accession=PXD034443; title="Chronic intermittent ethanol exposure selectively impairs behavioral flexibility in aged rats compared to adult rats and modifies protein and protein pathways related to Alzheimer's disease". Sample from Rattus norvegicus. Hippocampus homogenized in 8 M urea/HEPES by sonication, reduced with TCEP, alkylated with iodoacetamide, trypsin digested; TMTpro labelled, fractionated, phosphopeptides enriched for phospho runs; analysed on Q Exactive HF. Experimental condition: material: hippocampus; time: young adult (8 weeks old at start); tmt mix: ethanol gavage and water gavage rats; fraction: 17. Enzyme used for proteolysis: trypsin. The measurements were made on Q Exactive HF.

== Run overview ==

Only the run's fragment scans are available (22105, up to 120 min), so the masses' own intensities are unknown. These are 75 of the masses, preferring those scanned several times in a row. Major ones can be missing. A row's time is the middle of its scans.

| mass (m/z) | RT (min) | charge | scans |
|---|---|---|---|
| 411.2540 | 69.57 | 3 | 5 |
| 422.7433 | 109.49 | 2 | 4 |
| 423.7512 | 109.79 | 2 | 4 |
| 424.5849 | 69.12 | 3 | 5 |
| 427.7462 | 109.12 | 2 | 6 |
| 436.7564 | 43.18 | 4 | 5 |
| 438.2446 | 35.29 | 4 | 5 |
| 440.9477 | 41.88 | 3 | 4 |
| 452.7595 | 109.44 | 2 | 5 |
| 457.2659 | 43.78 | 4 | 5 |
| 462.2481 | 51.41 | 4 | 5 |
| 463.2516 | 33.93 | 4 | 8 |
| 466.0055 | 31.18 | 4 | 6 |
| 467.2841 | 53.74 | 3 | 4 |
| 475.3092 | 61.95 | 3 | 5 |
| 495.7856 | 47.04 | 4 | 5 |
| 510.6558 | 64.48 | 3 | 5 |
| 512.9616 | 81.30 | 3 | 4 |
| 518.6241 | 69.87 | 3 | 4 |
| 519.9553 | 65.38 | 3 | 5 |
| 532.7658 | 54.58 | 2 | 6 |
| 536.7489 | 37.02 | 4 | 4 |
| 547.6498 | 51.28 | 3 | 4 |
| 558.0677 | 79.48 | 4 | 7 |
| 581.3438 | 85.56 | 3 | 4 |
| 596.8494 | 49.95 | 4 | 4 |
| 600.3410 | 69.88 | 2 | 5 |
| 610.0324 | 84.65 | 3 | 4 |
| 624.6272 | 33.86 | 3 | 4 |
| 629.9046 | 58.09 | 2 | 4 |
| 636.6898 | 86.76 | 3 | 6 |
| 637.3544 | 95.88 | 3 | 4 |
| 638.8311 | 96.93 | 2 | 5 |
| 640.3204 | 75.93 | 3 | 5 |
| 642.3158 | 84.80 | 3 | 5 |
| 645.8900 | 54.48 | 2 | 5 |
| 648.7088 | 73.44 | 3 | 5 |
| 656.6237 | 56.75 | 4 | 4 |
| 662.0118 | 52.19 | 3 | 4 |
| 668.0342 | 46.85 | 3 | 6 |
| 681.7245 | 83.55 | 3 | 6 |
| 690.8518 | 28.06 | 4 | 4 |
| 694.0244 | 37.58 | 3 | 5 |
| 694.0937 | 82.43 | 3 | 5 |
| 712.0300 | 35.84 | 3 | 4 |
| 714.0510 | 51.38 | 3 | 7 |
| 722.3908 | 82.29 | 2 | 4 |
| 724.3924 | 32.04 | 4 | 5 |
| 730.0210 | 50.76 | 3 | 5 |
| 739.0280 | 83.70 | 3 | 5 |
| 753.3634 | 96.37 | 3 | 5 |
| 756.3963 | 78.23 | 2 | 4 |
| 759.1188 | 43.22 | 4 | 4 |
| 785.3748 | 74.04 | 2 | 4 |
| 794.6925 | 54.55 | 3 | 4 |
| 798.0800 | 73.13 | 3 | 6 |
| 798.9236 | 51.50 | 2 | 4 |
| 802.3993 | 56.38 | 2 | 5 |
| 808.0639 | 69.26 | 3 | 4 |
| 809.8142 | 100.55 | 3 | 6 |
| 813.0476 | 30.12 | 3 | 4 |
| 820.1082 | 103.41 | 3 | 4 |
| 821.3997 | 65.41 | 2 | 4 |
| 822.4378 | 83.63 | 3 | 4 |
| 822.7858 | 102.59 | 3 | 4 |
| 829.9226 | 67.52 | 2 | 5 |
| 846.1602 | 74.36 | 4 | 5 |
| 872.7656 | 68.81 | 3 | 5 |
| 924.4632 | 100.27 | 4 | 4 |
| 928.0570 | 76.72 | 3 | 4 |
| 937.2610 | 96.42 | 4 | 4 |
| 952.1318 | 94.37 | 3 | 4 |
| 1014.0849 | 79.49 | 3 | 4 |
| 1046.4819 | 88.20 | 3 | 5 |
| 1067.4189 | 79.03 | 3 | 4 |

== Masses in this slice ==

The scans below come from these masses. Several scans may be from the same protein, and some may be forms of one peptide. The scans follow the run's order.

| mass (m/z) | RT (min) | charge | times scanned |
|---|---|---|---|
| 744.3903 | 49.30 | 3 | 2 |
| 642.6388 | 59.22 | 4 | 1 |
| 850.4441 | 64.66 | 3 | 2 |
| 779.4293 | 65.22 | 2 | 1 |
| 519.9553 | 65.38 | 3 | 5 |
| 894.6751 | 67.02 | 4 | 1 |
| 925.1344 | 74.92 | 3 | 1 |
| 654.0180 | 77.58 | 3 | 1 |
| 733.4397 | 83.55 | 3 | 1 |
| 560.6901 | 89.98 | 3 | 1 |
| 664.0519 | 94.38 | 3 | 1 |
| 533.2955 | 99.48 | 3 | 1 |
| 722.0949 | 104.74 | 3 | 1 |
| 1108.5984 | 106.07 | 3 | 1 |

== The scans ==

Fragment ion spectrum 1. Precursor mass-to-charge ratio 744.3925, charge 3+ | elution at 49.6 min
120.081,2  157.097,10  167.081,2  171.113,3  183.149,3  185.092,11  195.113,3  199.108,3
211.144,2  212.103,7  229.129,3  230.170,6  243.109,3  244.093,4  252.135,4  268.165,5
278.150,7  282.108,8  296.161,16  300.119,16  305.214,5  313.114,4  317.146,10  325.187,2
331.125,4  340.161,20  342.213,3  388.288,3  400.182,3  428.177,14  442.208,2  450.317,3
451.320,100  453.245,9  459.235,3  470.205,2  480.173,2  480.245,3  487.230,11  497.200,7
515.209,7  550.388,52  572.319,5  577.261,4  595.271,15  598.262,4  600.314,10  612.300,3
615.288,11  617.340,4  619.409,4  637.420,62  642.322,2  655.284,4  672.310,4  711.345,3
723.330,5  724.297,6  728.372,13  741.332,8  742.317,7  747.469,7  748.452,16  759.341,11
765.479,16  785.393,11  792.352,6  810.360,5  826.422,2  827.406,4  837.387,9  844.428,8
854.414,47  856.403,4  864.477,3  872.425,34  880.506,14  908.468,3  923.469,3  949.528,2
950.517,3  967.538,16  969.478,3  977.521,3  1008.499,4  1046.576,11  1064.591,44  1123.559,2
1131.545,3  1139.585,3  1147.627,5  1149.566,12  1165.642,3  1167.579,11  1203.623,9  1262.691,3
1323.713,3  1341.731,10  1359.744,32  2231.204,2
Assigned peaks: 451.320 [y1 +K(tmtpro)] | 550.388 [y2 +V] | 637.420 [y3 +S] | 765.479 [y4 +Q] | 880.506 [y5 +D] | 967.538 [y6 +S] | 1064.591 [y7 +P] | 1165.642 [y8 +T] | 1262.691 [y9 +P] | 1359.744 [y10 +P] | 211.144 [b2 +IP] | 325.187 [b3 +N] | 453.245 [b4 +Q] | 600.314 [b5 +F] | 728.372 [b6 +Q] | 785.393 [b7 +G] | 872.425 [b8 +S] | 969.478 [b9 +P] | 1167.579 [b11 +PT] | 619.409 [y3-H2O] | 747.469 [y4-H2O] | 748.452 [y4-NH3] | 949.528 [y6-H2O] | 950.517 [y6-NH3] | 1046.576 [y7-H2O] | 1147.627 [y8-H2O] | 1341.731 [y10-H2O] | 711.345 [b6-NH3] | 854.414 [b8-H2O] | 1149.566 [b11-H2O] | 183.149 [a2] | 572.319 [a5] | 844.428 [a8] | 1139.585 [a11] | 157.097 [int SP-CO] | 167.081 [int SP-H2O] | 171.113 [int PT-CO] | 185.092 [int SP] | 195.113 [int PP] | 199.108 [int PT] | 212.103 [int PN] | 243.109 [int NQ] | 244.093 [int DQ] | 278.150 [int PPT-H2O] | 282.108 [int PSD-H2O] | 296.161 [int PPT] | 300.119 [int PSD] | 313.114 [int SDQ-H2O] | 331.125 [int SDQ] | 340.161 [int PNQ] | 428.177 [int PSDQ] | 480.245 [int PPTPS] | 487.230 [int PNQF] | 515.209 [int PSDQS] | 595.271 [int PPTPSD] | 615.288 [int PNQFQ] | 672.310 [int PNQFQG] | 120.081 [imm(F)] | 305.214 [whole tag]
Proposed peptide: IPNQFQGSPPTPSDQSVK(tmtpro), probability 0.99

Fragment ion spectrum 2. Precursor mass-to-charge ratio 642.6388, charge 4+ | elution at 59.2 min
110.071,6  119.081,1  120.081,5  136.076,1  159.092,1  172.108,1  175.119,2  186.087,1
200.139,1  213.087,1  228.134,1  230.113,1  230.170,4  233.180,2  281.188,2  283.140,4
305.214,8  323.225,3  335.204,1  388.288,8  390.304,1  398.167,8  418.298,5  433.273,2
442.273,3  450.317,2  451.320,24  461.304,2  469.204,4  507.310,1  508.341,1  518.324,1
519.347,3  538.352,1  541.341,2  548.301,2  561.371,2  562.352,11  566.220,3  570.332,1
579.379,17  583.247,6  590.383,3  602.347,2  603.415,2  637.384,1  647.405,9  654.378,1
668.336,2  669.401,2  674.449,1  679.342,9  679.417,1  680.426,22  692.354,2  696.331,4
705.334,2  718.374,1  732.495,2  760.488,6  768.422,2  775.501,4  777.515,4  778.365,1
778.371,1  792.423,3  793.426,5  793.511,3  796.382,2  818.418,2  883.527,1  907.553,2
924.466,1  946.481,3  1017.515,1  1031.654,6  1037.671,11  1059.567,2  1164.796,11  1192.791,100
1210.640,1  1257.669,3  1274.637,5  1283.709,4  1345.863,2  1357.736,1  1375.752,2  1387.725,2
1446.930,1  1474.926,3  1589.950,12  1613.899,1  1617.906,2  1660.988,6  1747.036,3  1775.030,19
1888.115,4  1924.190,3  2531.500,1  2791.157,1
Assigned peaks: 451.320 [y1 +K(tmtpro)] | 579.379 [y2 +Q] | 680.426 [y3 +T] | 793.511 [y4 +L] | 907.553 [y5 +N] | 1375.752 [y10] | 418.298 [b1 +(tmtpro)-L] | 519.347 [b2 +T] | 590.383 [b3 +A] | 647.405 [b4 +G] | 760.488 [b5 +L] | 1192.791 [b6 +K(tmtpro)] | 1474.926 [b9 +PGQ] | 1589.950 [b10 +D] | 1660.988 [b11 +A] | 1775.030 [b12 +N] | 1888.115 [b13 +L] | 561.371 [y2-H2O] | 562.352 [y2-NH3] | 775.501 [y4-H2O] | 1357.736 [y10-H2O] | 390.304 [a1] | 732.495 [a5] | 1164.796 [a6] | 1446.930 [a9] | 1747.036 [a12] | 186.087 [int GQ] | 200.139 [int NL-CO] | 228.134 [int NL] | 230.113 [int TQ] | 283.140 [int PGQ] | 398.167 [int PGQD] | 469.204 [int PGQDA] | 583.247 [int PGQDAN] | 603.415 [int GLK(tmtpro)] | 674.449 [int AGLK(tmtpro)] | 305.214 [whole tag]
Proposed peptide: (tmtpro)-LTAGLK(tmtpro)PGQDANLTQK(tmtpro), probability 0.99
Likely interfering peptide: (tmtpro)-HVQPTLDLTEAELR (3+), giving 175.119 [y1] | 541.341 [b2] | 669.401 [b3] | 718.374 [y6] | 946.481 [y8] | 1059.567 [y9] | 1257.669 [y11]

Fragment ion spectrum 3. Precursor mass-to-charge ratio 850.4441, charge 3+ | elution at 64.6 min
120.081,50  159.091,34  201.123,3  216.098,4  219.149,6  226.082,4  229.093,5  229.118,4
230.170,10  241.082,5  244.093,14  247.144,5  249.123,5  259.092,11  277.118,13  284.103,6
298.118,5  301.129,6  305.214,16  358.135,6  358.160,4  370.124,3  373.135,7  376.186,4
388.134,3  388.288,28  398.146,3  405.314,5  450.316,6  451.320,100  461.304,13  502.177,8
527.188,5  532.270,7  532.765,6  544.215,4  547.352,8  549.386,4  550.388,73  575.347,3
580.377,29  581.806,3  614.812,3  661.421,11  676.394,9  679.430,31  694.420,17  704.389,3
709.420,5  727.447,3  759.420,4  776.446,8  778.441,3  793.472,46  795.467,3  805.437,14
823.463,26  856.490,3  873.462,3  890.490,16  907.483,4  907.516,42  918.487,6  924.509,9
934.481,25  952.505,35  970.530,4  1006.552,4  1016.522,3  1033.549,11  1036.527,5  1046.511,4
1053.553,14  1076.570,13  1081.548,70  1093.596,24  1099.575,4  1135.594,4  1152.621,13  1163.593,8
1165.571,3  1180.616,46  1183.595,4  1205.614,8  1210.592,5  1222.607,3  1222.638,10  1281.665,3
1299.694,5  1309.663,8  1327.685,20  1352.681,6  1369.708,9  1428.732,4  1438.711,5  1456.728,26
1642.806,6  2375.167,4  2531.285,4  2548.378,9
Assigned peaks: 451.320 [y1 +K(tmtpro)] | 550.388 [y2 +V] | 679.430 [y3 +E] | 793.472 [y4 +N] | 907.516 [y5 +N] | 1093.596 [y6 +W] | 1222.638 [y7 +E] | 1369.708 [y8 +F] | 580.377 [b2 +FK(tmtpro)] | 694.420 [b3 +N] | 823.463 [b4 +E] | 952.505 [b5 +E] | 1081.548 [b6 +E] | 1180.616 [b7 +V] | 1327.685 [b8 +F] | 1456.728 [b9 +E] | 1642.806 [b10 +W] | 661.421 [y3-H2O] | 776.446 [y4-NH3] | 890.490 [y5-NH3] | 1076.570 [y6-NH3] | 1205.614 [y7-NH3] | 1352.681 [y8-NH3] | 532.270 [b6-H2O^2] | 532.765 [b6-NH3^2] | 1163.593 [b7-NH3] | 581.806 [b7-H2O^2] | 1309.663 [b8-H2O] | 1438.711 [b9-H2O] | 795.467 [a4] | 924.509 [a5] | 1053.553 [a6] | 1152.621 [a7] | 1299.694 [a8] | 1428.732 [a9] | 201.123 [int EV-CO] | 216.098 [int NE-CO] | 219.149 [int VF-CO] | 226.082 [int NE-H2O] | 229.093 [int NN] | 229.118 [int EV] | 241.082 [int EE-H2O] | 244.093 [int NE] | 247.144 [int VF] | 249.123 [int FE-CO] | 259.092 [int EE] | 277.118 [int FE] | 301.129 [int WN] | 358.135 [int NNE] | 358.160 [int EEV] | 370.124 [int EEE-H2O] | 373.135 [int NEE] | 376.186 [int EVF] | 388.134 [int EEE] | 502.177 [int NEEE] | 544.215 [int EWNN] | 547.352 [int K(tmtpro)N] | 676.394 [int K(tmtpro)NE] | 805.437 [int K(tmtpro)NEE] | 120.081 [imm(F)] | 159.091 [imm(W)] | 305.214 [whole tag]
Proposed peptide: FK(tmtpro)NEEEVFEWNNEVK(tmtpro), probability 0.99

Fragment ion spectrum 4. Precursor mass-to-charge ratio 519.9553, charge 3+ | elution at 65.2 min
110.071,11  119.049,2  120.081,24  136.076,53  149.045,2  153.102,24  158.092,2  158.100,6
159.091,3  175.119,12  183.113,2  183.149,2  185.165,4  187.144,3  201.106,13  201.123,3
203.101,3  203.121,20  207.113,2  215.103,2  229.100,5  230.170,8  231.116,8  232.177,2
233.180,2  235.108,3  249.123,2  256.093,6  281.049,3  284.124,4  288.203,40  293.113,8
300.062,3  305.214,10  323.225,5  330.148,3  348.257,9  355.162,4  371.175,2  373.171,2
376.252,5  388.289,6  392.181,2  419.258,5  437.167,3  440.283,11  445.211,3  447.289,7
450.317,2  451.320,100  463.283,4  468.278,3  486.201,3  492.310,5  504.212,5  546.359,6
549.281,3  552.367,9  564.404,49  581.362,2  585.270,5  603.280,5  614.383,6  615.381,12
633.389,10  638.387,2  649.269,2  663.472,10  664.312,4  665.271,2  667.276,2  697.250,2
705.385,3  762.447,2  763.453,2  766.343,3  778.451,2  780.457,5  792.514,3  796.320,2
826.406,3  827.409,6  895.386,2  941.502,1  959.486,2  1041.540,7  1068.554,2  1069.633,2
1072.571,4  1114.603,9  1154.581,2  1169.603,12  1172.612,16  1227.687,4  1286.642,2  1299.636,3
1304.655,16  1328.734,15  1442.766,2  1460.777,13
Assigned peaks: 451.320 [y1 +K(tmtpro)] | 564.404 [y2 +I] | 663.472 [y3 +V] | 792.514 [y4 +E] | 231.116 [b2 +MV] | 445.211 [b4 +VD] | 603.280 [b6 +SA] | 766.343 [b7 +Y] | 895.386 [b8 +E] | 585.270 [b6-H2O] | 203.121 [a2] | 373.171 [int VDSA] | 392.181 [int YEV] | 437.167 [int DSAY] | 136.076 [imm(Y)] | 305.214 [whole tag]
Proposed peptide: MVVDSAYEVIK(tmtpro), probability 0.99

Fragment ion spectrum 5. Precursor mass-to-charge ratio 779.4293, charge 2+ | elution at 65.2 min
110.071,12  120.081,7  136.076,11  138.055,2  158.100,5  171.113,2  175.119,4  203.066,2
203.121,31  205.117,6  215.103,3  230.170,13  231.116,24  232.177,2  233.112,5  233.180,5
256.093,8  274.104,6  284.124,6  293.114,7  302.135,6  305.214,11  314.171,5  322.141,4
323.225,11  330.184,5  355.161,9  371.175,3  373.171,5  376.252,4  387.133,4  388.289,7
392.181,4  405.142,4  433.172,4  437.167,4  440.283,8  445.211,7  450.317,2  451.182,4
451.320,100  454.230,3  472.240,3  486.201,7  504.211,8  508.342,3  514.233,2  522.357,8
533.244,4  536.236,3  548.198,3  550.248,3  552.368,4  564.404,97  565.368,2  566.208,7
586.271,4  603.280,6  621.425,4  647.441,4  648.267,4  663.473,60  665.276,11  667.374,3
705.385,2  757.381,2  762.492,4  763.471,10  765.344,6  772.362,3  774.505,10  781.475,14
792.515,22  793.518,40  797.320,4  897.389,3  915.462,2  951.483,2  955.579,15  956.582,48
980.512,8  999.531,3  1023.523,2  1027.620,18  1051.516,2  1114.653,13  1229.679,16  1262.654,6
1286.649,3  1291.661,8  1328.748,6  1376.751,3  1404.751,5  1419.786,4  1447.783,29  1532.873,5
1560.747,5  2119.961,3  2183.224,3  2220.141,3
The same neutral mass as scan 4, at another charge and at about the same time. Shared peaks include scan 4's b2, b4, b6, y1, y2, y3 and y4.
Assigned peaks: 451.320 [y1 +K(tmtpro)] | 564.404 [y2 +I] | 663.473 [y3 +V] | 792.515 [y4 +E] | 955.579 [y5 +Y] | 231.116 [b2 +MV] | 330.184 [b3 +V] | 445.211 [b4 +D] | 603.280 [b6 +SA] | 774.505 [y4-H2O] | 514.233 [b5-H2O] | 203.121 [a2] | 203.066 [int DS] | 215.103 [int VD] | 256.093 [int DSA-H2O] | 274.104 [int DSA] | 284.124 [int VDS-H2O] | 293.114 [int YE] | 302.135 [int VDS] | 314.171 [int VVD] | 322.141 [int SAY] | 373.171 [int VDSA] | 392.181 [int YEV] | 437.167 [int DSAY] | 451.182 [int SAYE] | 136.076 [imm(Y)] | 305.214 [whole tag]
Proposed peptide: MVVDSAYEVIK(tmtpro), probability 0.99

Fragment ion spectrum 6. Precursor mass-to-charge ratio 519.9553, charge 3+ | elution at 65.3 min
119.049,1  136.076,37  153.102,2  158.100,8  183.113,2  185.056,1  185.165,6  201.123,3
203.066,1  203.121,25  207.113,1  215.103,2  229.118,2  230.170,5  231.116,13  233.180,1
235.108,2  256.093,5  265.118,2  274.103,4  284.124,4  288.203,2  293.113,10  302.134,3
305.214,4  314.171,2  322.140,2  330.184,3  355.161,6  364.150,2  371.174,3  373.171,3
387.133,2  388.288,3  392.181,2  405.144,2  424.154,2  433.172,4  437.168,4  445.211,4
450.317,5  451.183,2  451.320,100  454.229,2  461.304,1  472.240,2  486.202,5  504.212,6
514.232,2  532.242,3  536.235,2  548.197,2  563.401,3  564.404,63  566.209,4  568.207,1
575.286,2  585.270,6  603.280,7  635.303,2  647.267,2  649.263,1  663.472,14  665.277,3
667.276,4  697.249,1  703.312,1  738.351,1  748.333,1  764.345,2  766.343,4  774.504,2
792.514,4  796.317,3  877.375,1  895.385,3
Same precursor as scan 4 and at about the same time. Shared peaks include that scan's b4, b6, b7, b8, y1, y2, y3 and y4.
Assigned peaks: 451.320 [y1 +K(tmtpro)] | 564.404 [y2 +I] | 663.472 [y3 +V] | 792.514 [y4 +E] | 231.116 [b2 +MV] | 330.184 [b3 +V] | 445.211 [b4 +D] | 532.242 [b5 +S] | 603.280 [b6 +A] | 766.343 [b7 +Y] | 895.385 [b8 +E] | 774.504 [y4-H2O] | 514.232 [b5-H2O] | 585.270 [b6-H2O] | 748.333 [b7-H2O] | 877.375 [b8-H2O] | 203.121 [a2] | 575.286 [a6] | 738.351 [a7] | 185.056 [int DS-H2O] | 201.123 [int EV-CO] | 203.066 [int DS] | 207.113 [int AY-CO] | 215.103 [int VD] | 229.118 [int EV] | 235.108 [int AY] | 256.093 [int DSA-H2O] | 265.118 [int YE-CO] | 274.103 [int DSA] | 284.124 [int VDS-H2O] | 293.113 [int YE] | 302.134 [int VDS] | 314.171 [int VVD] | 322.140 [int SAY] | 364.150 [int AYE] | 373.171 [int VDSA] | 392.181 [int YEV] | 437.168 [int DSAY] | 451.183 [int SAYE] | 136.076 [imm(Y)] | 305.214 [whole tag]
Proposed peptide: MVVDSAYEVIK(tmtpro), probability 0.99

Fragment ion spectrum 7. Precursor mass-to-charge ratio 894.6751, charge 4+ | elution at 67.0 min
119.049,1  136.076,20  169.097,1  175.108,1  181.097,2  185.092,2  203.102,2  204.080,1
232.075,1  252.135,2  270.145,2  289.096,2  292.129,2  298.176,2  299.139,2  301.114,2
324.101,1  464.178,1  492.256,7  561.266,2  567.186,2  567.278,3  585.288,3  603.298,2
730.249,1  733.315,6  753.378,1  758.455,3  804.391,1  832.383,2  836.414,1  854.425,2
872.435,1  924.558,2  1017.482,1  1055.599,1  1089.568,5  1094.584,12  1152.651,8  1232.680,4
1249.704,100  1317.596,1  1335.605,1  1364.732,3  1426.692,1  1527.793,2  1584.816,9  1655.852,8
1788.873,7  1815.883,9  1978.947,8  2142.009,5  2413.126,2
Assigned peaks: 492.256 [y4] | 924.558 [y5 +K(tmtpro)] | 1055.599 [y6 +M] | 1152.651 [y7 +P] | 1249.704 [y8 +P] | 1364.732 [y9 +D] | 1527.793 [y10 +Y] | 1584.816 [y11 +G] | 1655.852 [y12 +A] | 1815.883 [y13 +C(cam)] | 1978.947 [y14 +Y] | 2142.009 [y15 +Y] | 2413.126 [y18 +GDV] | 203.102 [b2 +TT] | 603.298 [b6] | 872.435 [b9 +PAT] | 1335.605 [b13] | 1232.680 [y8-NH3] | 185.092 [b2-H2O] | 298.176 [b3-H2O] | 585.288 [b6-H2O] | 753.378 [b8-H2O] | 854.425 [b9-H2O] | 1017.482 [b10-H2O] | 1317.596 [b13-H2O] | 175.108 [a2] | 169.097 [int PA] | 204.080 [int C(cam)A-CO] | 232.075 [int C(cam)A] | 252.135 [int TPA-H2O] | 270.145 [int TPA] | 289.096 [int C(cam)AG] | 292.129 [int YQ] | 301.114 [int QGD] | 324.101 [int YC(cam)] | 464.178 [int YQGD] | 561.266 [int PATYQ] | 758.455 [int PPMK(tmtpro)] | 136.076 [imm(Y)]
Proposed peptide: TTLEGTPATYQGDVYYC(cam)AGYDPPMK(tmtpro)PYGR, probability 0.99

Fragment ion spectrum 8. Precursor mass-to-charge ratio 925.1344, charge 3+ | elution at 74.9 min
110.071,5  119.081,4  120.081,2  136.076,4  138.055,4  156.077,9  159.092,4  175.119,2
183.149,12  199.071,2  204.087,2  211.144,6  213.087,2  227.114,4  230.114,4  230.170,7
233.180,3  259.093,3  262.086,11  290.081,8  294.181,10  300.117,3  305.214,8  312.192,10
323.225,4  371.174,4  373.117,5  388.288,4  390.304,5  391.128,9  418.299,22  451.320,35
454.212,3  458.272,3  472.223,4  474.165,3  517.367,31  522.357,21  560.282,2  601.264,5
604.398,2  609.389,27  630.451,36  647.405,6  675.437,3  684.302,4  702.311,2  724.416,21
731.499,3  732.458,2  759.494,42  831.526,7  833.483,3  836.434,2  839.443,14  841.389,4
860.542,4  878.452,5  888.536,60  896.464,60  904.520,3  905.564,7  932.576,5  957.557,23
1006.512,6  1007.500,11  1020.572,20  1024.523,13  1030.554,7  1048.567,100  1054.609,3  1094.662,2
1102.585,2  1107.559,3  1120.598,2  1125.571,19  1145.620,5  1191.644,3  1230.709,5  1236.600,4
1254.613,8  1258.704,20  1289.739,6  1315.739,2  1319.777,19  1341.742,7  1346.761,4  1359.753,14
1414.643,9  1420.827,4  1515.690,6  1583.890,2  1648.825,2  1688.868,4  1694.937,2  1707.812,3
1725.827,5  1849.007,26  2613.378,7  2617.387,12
Assigned peaks: 451.320 [y1 +K(tmtpro)] | 522.357 [y2 +A] | 609.389 [y3 +S] | 724.416 [y4 +D] | 839.443 [y5 +N(deam)] | 896.464 [y6 +G] | 1024.523 [y7 +Q] | 1125.571 [y8 +T] | 1254.613 [y9 +E] | 1414.643 [y10 +C(cam)] | 1515.690 [y11 +T] | 1725.827 [y13 +PL] | 418.299 [b1 +(tmtpro)-L] | 517.367 [b2 +V] | 630.451 [b3 +I] | 759.494 [b4 +E] | 888.536 [b5 +E] | 1048.567 [b6 +C(cam)] | 1145.620 [b7 +P] | 1258.704 [b8 +L] | 1359.753 [b9 +T] | 1648.825 [b11 +C(cam)E] | 878.452 [y6-H2O] | 1006.512 [y7-H2O] | 1007.500 [y7-NH3] | 1107.559 [y8-H2O] | 1236.600 [y9-H2O] | 1707.812 [y13-H2O] | 1030.554 [b6-H2O] | 1341.742 [b9-H2O] | 390.304 [a1] | 731.499 [a4] | 860.542 [a5] | 1020.572 [a6] | 1230.709 [a8] | 183.149 [int PL-CO] | 211.144 [int PL] | 230.114 [int TQ] | 259.093 [int EE] | 262.086 [int TC(cam)] | 290.081 [int EC(cam)] | 294.181 [int PLT-H2O] | 312.192 [int PLT] | 371.174 [int C(cam)PL] | 373.117 [int TC(cam)E-H2O] | 391.128 [int TC(cam)E] | 472.223 [int C(cam)PLT] | 601.264 [int PLTC(cam)E] | 702.311 [int PLTC(cam)ET] | 305.214 [whole tag]
Proposed peptide: (tmtpro)-LVIEEC(cam)PLTC(cam)ETQGN(deam)DSAK(tmtpro), probability 0.99

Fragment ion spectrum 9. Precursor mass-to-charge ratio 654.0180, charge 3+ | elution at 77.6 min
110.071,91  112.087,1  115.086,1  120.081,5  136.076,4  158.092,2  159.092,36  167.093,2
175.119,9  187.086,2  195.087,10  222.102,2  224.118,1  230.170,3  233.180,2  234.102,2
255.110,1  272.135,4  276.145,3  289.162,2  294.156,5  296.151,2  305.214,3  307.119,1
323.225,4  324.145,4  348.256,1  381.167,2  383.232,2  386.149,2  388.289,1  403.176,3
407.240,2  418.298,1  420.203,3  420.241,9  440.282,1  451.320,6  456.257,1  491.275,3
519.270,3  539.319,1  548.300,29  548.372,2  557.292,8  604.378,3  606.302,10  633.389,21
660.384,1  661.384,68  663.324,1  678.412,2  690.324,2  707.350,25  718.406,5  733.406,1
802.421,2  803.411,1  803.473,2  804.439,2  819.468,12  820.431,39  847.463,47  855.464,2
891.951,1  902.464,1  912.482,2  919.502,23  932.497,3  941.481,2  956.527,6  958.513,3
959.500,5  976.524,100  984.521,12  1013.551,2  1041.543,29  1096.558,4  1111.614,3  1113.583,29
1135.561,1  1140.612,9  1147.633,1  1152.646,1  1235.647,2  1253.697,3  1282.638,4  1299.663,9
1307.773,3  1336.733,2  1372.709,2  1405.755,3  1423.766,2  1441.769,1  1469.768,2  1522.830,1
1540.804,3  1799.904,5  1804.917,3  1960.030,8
Assigned peaks: 175.119 [y1 +R] | 289.162 [y2 +N] | 420.203 [y3 +M] | 519.270 [y4 +V] | 606.302 [y5 +S] | 707.350 [y6 +T] | 820.431 [y7 +L] | 919.502 [y8 +V] | 976.524 [y9 +G] | 1113.583 [y10 +H] | 557.292 [y10^2] | 1299.663 [y11 +W] | 1469.768 [y13 +GL] | 1540.804 [y14 +A] | 420.241 [b1 +(tmtpro)-D] | 491.275 [b2 +A] | 548.300 [b3 +G] | 661.384 [b4 +L] | 847.463 [b5 +W] | 984.521 [b6 +H] | 1041.543 [b7 +G] | 1140.612 [b8 +V] | 1253.697 [b9 +L] | 1441.769 [b11 +TS] | 158.092 [y1-NH3] | 272.135 [y2-NH3] | 403.176 [y3-NH3] | 690.324 [y6-NH3] | 802.421 [y7-H2O] | 803.411 [y7-NH3] | 958.513 [y9-H2O] | 959.500 [y9-NH3] | 1096.558 [y10-NH3] | 1282.638 [y11-NH3] | 1336.733 [b10-H2O] | 1423.766 [b11-H2O] | 1522.830 [b12-H2O] | 633.389 [a4] | 819.468 [a5] | 956.527 [a6] | 1013.551 [a7] | 1960.030 [parent] | 167.093 [int HG-CO] | 195.087 [int HG] | 294.156 [int HGV] | 296.151 [int WH-CO] | 324.145 [int WH] | 381.167 [int WHG] | 407.240 [int HGVL] | 110.071 [imm(H)] | 112.087 [imm(R-NH3)] | 159.092 [imm(W)] | 305.214 [whole tag]
Proposed peptide: (tmtpro)-DAGLWHGVLTSVMNR, probability 0.99

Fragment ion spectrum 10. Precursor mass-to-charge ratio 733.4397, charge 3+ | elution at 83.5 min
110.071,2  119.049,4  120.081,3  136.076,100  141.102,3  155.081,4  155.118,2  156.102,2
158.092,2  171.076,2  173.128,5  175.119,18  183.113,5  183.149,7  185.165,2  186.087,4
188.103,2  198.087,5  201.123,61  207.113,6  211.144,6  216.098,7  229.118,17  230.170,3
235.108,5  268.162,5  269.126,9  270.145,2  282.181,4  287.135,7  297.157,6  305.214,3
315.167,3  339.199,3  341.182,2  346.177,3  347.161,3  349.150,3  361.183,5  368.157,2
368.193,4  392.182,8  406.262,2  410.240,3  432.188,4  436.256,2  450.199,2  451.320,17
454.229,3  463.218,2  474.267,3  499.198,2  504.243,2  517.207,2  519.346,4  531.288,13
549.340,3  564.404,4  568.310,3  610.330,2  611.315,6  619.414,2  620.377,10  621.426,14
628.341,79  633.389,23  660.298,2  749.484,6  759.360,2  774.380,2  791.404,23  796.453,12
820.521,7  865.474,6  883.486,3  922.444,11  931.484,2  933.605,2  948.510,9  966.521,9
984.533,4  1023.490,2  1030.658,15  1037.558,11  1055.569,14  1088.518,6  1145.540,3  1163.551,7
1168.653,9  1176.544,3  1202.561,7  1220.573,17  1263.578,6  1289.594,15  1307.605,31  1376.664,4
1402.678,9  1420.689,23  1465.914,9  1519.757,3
Assigned peaks: 451.320 [y1 +K(tmtpro)] | 564.404 [y2 +I] | 621.426 [y3 +G] | 749.484 [y4 +Q] | 820.521 [y5 +A] | 933.605 [y6 +L] | 1030.658 [y7 +P] | 406.262 [b1 +(tmtpro)-T] | 519.346 [b2 +I] | 633.389 [b3 +N] | 796.453 [b4 +Y] | 883.486 [b5 +S] | 984.533 [b6 +T] | 1055.569 [b7 +A] | 1168.653 [b8 +L] | 865.474 [b5-H2O] | 966.521 [b6-H2O] | 1037.558 [b7-H2O] | 282.181 [int ALP] | 410.240 [int PLAQ] | 136.076 [imm(Y)] | 305.214 [whole tag]
Proposed peptide: (tmtpro)-TINYSTALPLAQGIK(tmtpro), probability 0.99

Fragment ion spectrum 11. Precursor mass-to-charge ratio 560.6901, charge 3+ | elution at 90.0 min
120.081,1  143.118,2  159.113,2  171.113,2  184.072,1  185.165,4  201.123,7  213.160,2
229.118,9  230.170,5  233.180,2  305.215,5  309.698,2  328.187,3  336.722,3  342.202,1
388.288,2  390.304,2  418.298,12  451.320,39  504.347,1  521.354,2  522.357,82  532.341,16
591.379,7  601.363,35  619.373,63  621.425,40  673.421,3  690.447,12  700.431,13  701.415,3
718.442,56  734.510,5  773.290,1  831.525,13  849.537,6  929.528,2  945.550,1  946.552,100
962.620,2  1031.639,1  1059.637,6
Assigned peaks: 451.320 [y1 +K(tmtpro)] | 522.357 [y2 +A] | 621.425 [y3 +V] | 734.510 [y4 +I] | 849.537 [y5 +D] | 962.620 [y6 +L] | 418.298 [b1 +(tmtpro)-I] | 532.341 [b2 +N] | 619.373 [b3 +S] | 718.442 [b4 +V] | 831.525 [b5 +L] | 946.552 [b6 +D] | 1059.637 [b7 +I] | 601.363 [b3-H2O] | 700.431 [b4-H2O] | 701.415 [b4-NH3] | 929.528 [b6-NH3] | 390.304 [a1] | 504.347 [a2] | 591.379 [a3] | 690.447 [a4] | 1031.639 [a7] | 143.118 [int VA-CO] | 171.113 [int VA] | 185.165 [int VL-CO] | 201.123 [int LD-CO] | 213.160 [int VL] | 229.118 [int LD] | 328.187 [int VLD] | 342.202 [int LDI] | 305.215 [whole tag]
Proposed peptide: (tmtpro)-INSVLDIVAK(tmtpro), probability 0.99

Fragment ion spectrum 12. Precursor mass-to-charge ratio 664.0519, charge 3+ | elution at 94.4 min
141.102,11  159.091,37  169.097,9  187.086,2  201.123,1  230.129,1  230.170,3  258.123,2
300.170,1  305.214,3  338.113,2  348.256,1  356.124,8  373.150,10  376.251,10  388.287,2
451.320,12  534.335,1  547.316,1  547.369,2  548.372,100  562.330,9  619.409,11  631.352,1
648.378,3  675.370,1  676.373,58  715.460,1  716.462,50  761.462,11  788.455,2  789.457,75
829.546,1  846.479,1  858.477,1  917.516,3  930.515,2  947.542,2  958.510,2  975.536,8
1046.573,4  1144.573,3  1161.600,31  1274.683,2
Assigned peaks: 451.320 [y1 +K(tmtpro)] | 548.372 [y2 +P] | 619.409 [y3 +A] | 716.462 [y4 +P] | 829.546 [y5 +I] | 376.251 [b1 +(tmtpro)-A] | 562.330 [b2 +W] | 676.373 [b3 +N] | 789.457 [b4 +I] | 975.536 [b5 +W] | 1046.573 [b6 +A] | 1161.600 [b7 +D] | 1274.683 [b8 +I] | 958.510 [b5-NH3] | 1144.573 [b7-NH3] | 348.256 [a1] | 534.335 [a2] | 648.378 [a3] | 761.462 [a4] | 947.542 [a5] | 141.102 [int PA-CO] | 169.097 [int PA] | 230.129 [int WA-CO] | 258.123 [int WA] | 300.170 [int IW] | 373.150 [int WAD] | 159.091 [imm(W)] | 305.214 [whole tag]
Proposed peptide: (tmtpro)-AWNIWADIPAPK(tmtpro), probability 0.99

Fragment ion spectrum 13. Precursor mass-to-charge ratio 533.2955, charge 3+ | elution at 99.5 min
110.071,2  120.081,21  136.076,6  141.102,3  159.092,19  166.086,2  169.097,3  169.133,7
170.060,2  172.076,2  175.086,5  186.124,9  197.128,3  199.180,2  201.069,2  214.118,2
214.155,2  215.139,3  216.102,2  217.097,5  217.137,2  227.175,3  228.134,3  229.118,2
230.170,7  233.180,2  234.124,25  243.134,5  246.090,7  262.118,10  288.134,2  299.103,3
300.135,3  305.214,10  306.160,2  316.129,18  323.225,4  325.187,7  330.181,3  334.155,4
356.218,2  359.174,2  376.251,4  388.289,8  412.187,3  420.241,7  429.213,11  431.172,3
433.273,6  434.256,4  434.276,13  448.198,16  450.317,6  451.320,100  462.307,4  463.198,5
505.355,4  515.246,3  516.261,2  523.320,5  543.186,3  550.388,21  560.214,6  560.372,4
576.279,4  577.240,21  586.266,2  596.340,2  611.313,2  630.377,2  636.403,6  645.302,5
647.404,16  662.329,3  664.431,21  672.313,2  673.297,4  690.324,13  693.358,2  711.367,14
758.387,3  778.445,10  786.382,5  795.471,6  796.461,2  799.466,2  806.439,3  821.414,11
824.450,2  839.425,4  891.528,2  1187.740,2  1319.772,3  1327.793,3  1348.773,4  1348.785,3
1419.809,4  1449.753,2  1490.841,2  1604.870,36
Assigned peaks: 451.320 [y1 +K(tmtpro)] | 550.388 [y2 +V] | 664.431 [y3 +N] | 795.471 [y4 +M] | 262.118 [b2 +NF] | 448.198 [b3 +W] | 577.240 [b4 +E] | 690.324 [b5 +L] | 647.404 [y3-NH3] | 778.445 [y4-NH3] | 891.528 [y5-NH3] | 431.172 [b3-NH3] | 560.214 [b4-NH3] | 672.313 [b5-H2O] | 673.297 [b5-NH3] | 786.382 [b6-NH3] | 234.124 [a2] | 662.329 [a5] | 186.124 [int NV-CO] | 199.180 [int LL-CO] | 214.118 [int NV] | 215.139 [int EL-CO] | 227.175 [int LL] | 243.134 [int EL] | 246.090 [int MN] | 288.134 [int WE-CO] | 306.160 [int FW-CO] | 316.129 [int WE] | 334.155 [int FW] | 356.218 [int ELL] | 359.174 [int LMN] | 429.213 [int WEL] | 463.198 [int FWE] | 576.279 [int FWEL] | 120.081 [imm(F)] | 159.092 [imm(W)] | 305.214 [whole tag]
Proposed peptide: NFWELLMNVK(tmtpro), probability 0.99

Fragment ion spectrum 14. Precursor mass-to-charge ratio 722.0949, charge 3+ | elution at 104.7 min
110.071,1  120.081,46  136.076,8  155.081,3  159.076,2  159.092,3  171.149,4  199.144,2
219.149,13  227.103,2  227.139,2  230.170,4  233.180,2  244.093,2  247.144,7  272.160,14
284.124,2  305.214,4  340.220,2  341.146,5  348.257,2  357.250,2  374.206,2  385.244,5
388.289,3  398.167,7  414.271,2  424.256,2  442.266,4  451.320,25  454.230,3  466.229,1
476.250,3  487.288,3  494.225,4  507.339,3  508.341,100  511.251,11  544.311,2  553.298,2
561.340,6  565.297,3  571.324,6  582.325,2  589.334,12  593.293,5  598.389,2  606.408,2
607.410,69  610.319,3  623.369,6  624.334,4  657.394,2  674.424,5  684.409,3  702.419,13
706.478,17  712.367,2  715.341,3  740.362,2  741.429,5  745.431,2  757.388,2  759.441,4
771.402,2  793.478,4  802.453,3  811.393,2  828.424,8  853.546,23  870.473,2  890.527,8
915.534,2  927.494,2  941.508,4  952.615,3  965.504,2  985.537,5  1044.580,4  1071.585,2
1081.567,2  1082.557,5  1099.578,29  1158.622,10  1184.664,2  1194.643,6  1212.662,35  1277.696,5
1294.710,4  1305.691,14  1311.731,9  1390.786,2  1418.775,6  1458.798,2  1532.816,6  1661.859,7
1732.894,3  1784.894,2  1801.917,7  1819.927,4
Assigned peaks: 451.320 [y1 +K(tmtpro)] | 508.341 [y2 +G] | 607.410 [y3 +V] | 706.478 [y4 +V] | 853.546 [y5 +F] | 952.615 [y6 +V] | 890.527 [y14^2] | 159.076 [b2 +TG] | 272.160 [b3 +L] | 385.244 [b4 +L] | 442.266 [b5 +G] | 589.334 [b6 +F] | 702.419 [b7 +I] | 759.441 [b8 +G] | 985.537 [b10 +PE] | 1099.578 [b11 +N] | 1212.662 [b12 +L] | 1311.731 [b13 +V] | 1458.798 [b14 +F] | 424.256 [b5-H2O] | 571.324 [b6-H2O] | 684.409 [b7-H2O] | 741.429 [b8-H2O] | 1081.567 [b11-H2O] | 1082.557 [b11-NH3] | 1194.643 [b12-H2O] | 1294.710 [b13-NH3] | 357.250 [a4] | 414.271 [a5] | 561.340 [a6] | 674.424 [a7] | 1071.585 [a11] | 1184.664 [a12] | 155.081 [int GP] | 171.149 [int VV-CO] | 199.144 [int VV] | 219.149 [int VF-CO] | 227.103 [int PE] | 244.093 [int EN] | 247.144 [int VF] | 284.124 [int GPE] | 341.146 [int PEN] | 398.167 [int GPEN] | 454.230 [int PENL] | 553.298 [int PENLV] | 120.081 [imm(F)] | 305.214 [whole tag]
Proposed peptide: TGLLGFIGPENLVFVVGK(tmtpro), probability 0.99

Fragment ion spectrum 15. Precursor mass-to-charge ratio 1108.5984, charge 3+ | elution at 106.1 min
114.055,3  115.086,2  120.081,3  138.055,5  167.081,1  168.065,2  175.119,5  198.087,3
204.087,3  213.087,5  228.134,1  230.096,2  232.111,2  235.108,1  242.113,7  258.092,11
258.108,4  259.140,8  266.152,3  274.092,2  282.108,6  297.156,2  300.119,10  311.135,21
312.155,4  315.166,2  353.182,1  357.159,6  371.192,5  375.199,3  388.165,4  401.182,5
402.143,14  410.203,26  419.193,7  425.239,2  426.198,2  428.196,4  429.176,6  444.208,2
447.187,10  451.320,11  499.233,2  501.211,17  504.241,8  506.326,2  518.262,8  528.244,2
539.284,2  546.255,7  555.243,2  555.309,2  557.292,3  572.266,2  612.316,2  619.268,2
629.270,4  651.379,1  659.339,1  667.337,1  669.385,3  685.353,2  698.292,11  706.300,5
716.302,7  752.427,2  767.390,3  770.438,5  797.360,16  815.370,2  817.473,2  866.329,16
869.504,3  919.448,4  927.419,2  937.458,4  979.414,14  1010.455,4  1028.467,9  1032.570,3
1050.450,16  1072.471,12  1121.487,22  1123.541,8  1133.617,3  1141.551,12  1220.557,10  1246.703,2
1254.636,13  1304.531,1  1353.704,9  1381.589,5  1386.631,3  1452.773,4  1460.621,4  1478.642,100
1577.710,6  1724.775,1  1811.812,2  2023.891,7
Assigned peaks: 451.320 [y1 +K(tmtpro)] | 669.385 [y2 +W(diox)] | 770.438 [y3 +T] | 869.504 [y4 +V] | 1032.570 [y5 +Y] | 1133.617 [y6 +T] | 1246.703 [y7 +L] | 555.309 [b2 +(tmtpro)-YS] | 767.390 [b4 +PD] | 927.419 [b5 +C(cam)] | 1028.467 [b6 +T] | 1141.551 [b7 +I] | 1254.636 [b8 +I] | 1353.704 [b9 +V] | 1452.773 [b10 +V] | 651.379 [y2-H2O] | 752.427 [y3-H2O] | 1010.455 [b6-H2O] | 1123.541 [b7-H2O]
Proposed peptide: (tmtpro)-YSPDC(cam)TIIVVSNPVDILTYVTW(diox)K(tmtpro), probability 0.90

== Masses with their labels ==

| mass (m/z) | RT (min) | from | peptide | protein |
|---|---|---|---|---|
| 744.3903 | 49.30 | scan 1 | IPNQFQGSPPTPSDQSVK(tmtpro) | Hebp1 |
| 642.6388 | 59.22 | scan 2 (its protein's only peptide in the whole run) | (tmtpro)-LTAGLK(tmtpro)PGQDANLTQK(tmtpro) | Trappc11 (rests on one peptide) |
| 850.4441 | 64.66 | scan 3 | FK(tmtpro)NEEEVFEWNNEVK(tmtpro) | Aldh7a1 |
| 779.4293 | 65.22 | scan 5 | MVVDSAYEVIK(tmtpro) | Ldhb |
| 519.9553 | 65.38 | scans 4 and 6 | MVVDSAYEVIK(tmtpro) | Ldhb |
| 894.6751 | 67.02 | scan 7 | TTLEGTPATYQGDVYYC(cam)AGYDPPMK(tmtpro)PYGR | Hebp1 |
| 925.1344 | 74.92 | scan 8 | (tmtpro)-LVIEEC(cam)PLTC(cam)ETQGN(deam)DSAK(tmtpro) | Rftn2 |
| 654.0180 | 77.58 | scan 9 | (tmtpro)-DAGLWHGVLTSVMNR | Dip2a |
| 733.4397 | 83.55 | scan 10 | (tmtpro)-TINYSTALPLAQGIK(tmtpro) | Aldh7a1 |
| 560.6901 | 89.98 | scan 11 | (tmtpro)-INSVLDIVAK(tmtpro) | Rftn2 |
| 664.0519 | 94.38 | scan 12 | (tmtpro)-AWNIWADIPAPK(tmtpro) | Aldh7a1 |
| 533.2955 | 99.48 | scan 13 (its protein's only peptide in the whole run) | NFWELLMNVK(tmtpro) | Itm2c (rests on one peptide) |
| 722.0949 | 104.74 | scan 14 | TGLLGFIGPENLVFVVGK(tmtpro) | Dip2a |
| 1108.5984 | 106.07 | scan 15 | (tmtpro)-YSPDC(cam)TIIVVSNPVDILTYVTW(diox)K(tmtpro) | Ldhb |

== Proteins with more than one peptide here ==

- Scans 1 and 7: 2 peptides of Heme-binding protein 1 (Hebp1, A0A9K3Y6Z3). These scans cover residues 104-121 and 153-181 of its 190 residues.
- Scans 3, 10 and 12: 3 peptides of Alpha-aminoadipic semialdehyde dehydrogenase (Aldh7a1, Q64057). These scans cover residues 98-109, 438-452 and 523-537 of its 539 residues.
- Scans 4, 5, 6 and 15: 2 peptides of L-lactate dehydrogenase B chain (Ldhb, P42123). These scans cover residues 128-150 and 234-244 of its 334 residues.
- Scans 8 and 11: 2 peptides of Raftlin family member 2 (Rftn2, A0ABK0LKZ9). These scans cover residues 56-65 and 122-140 of its 506 residues.
- Scans 9 and 14: 2 peptides of Disco-interacting protein 2 homolog A (Dip2a, F1LZ43). These scans cover residues 550-564 and 780-797 of its 1571 residues.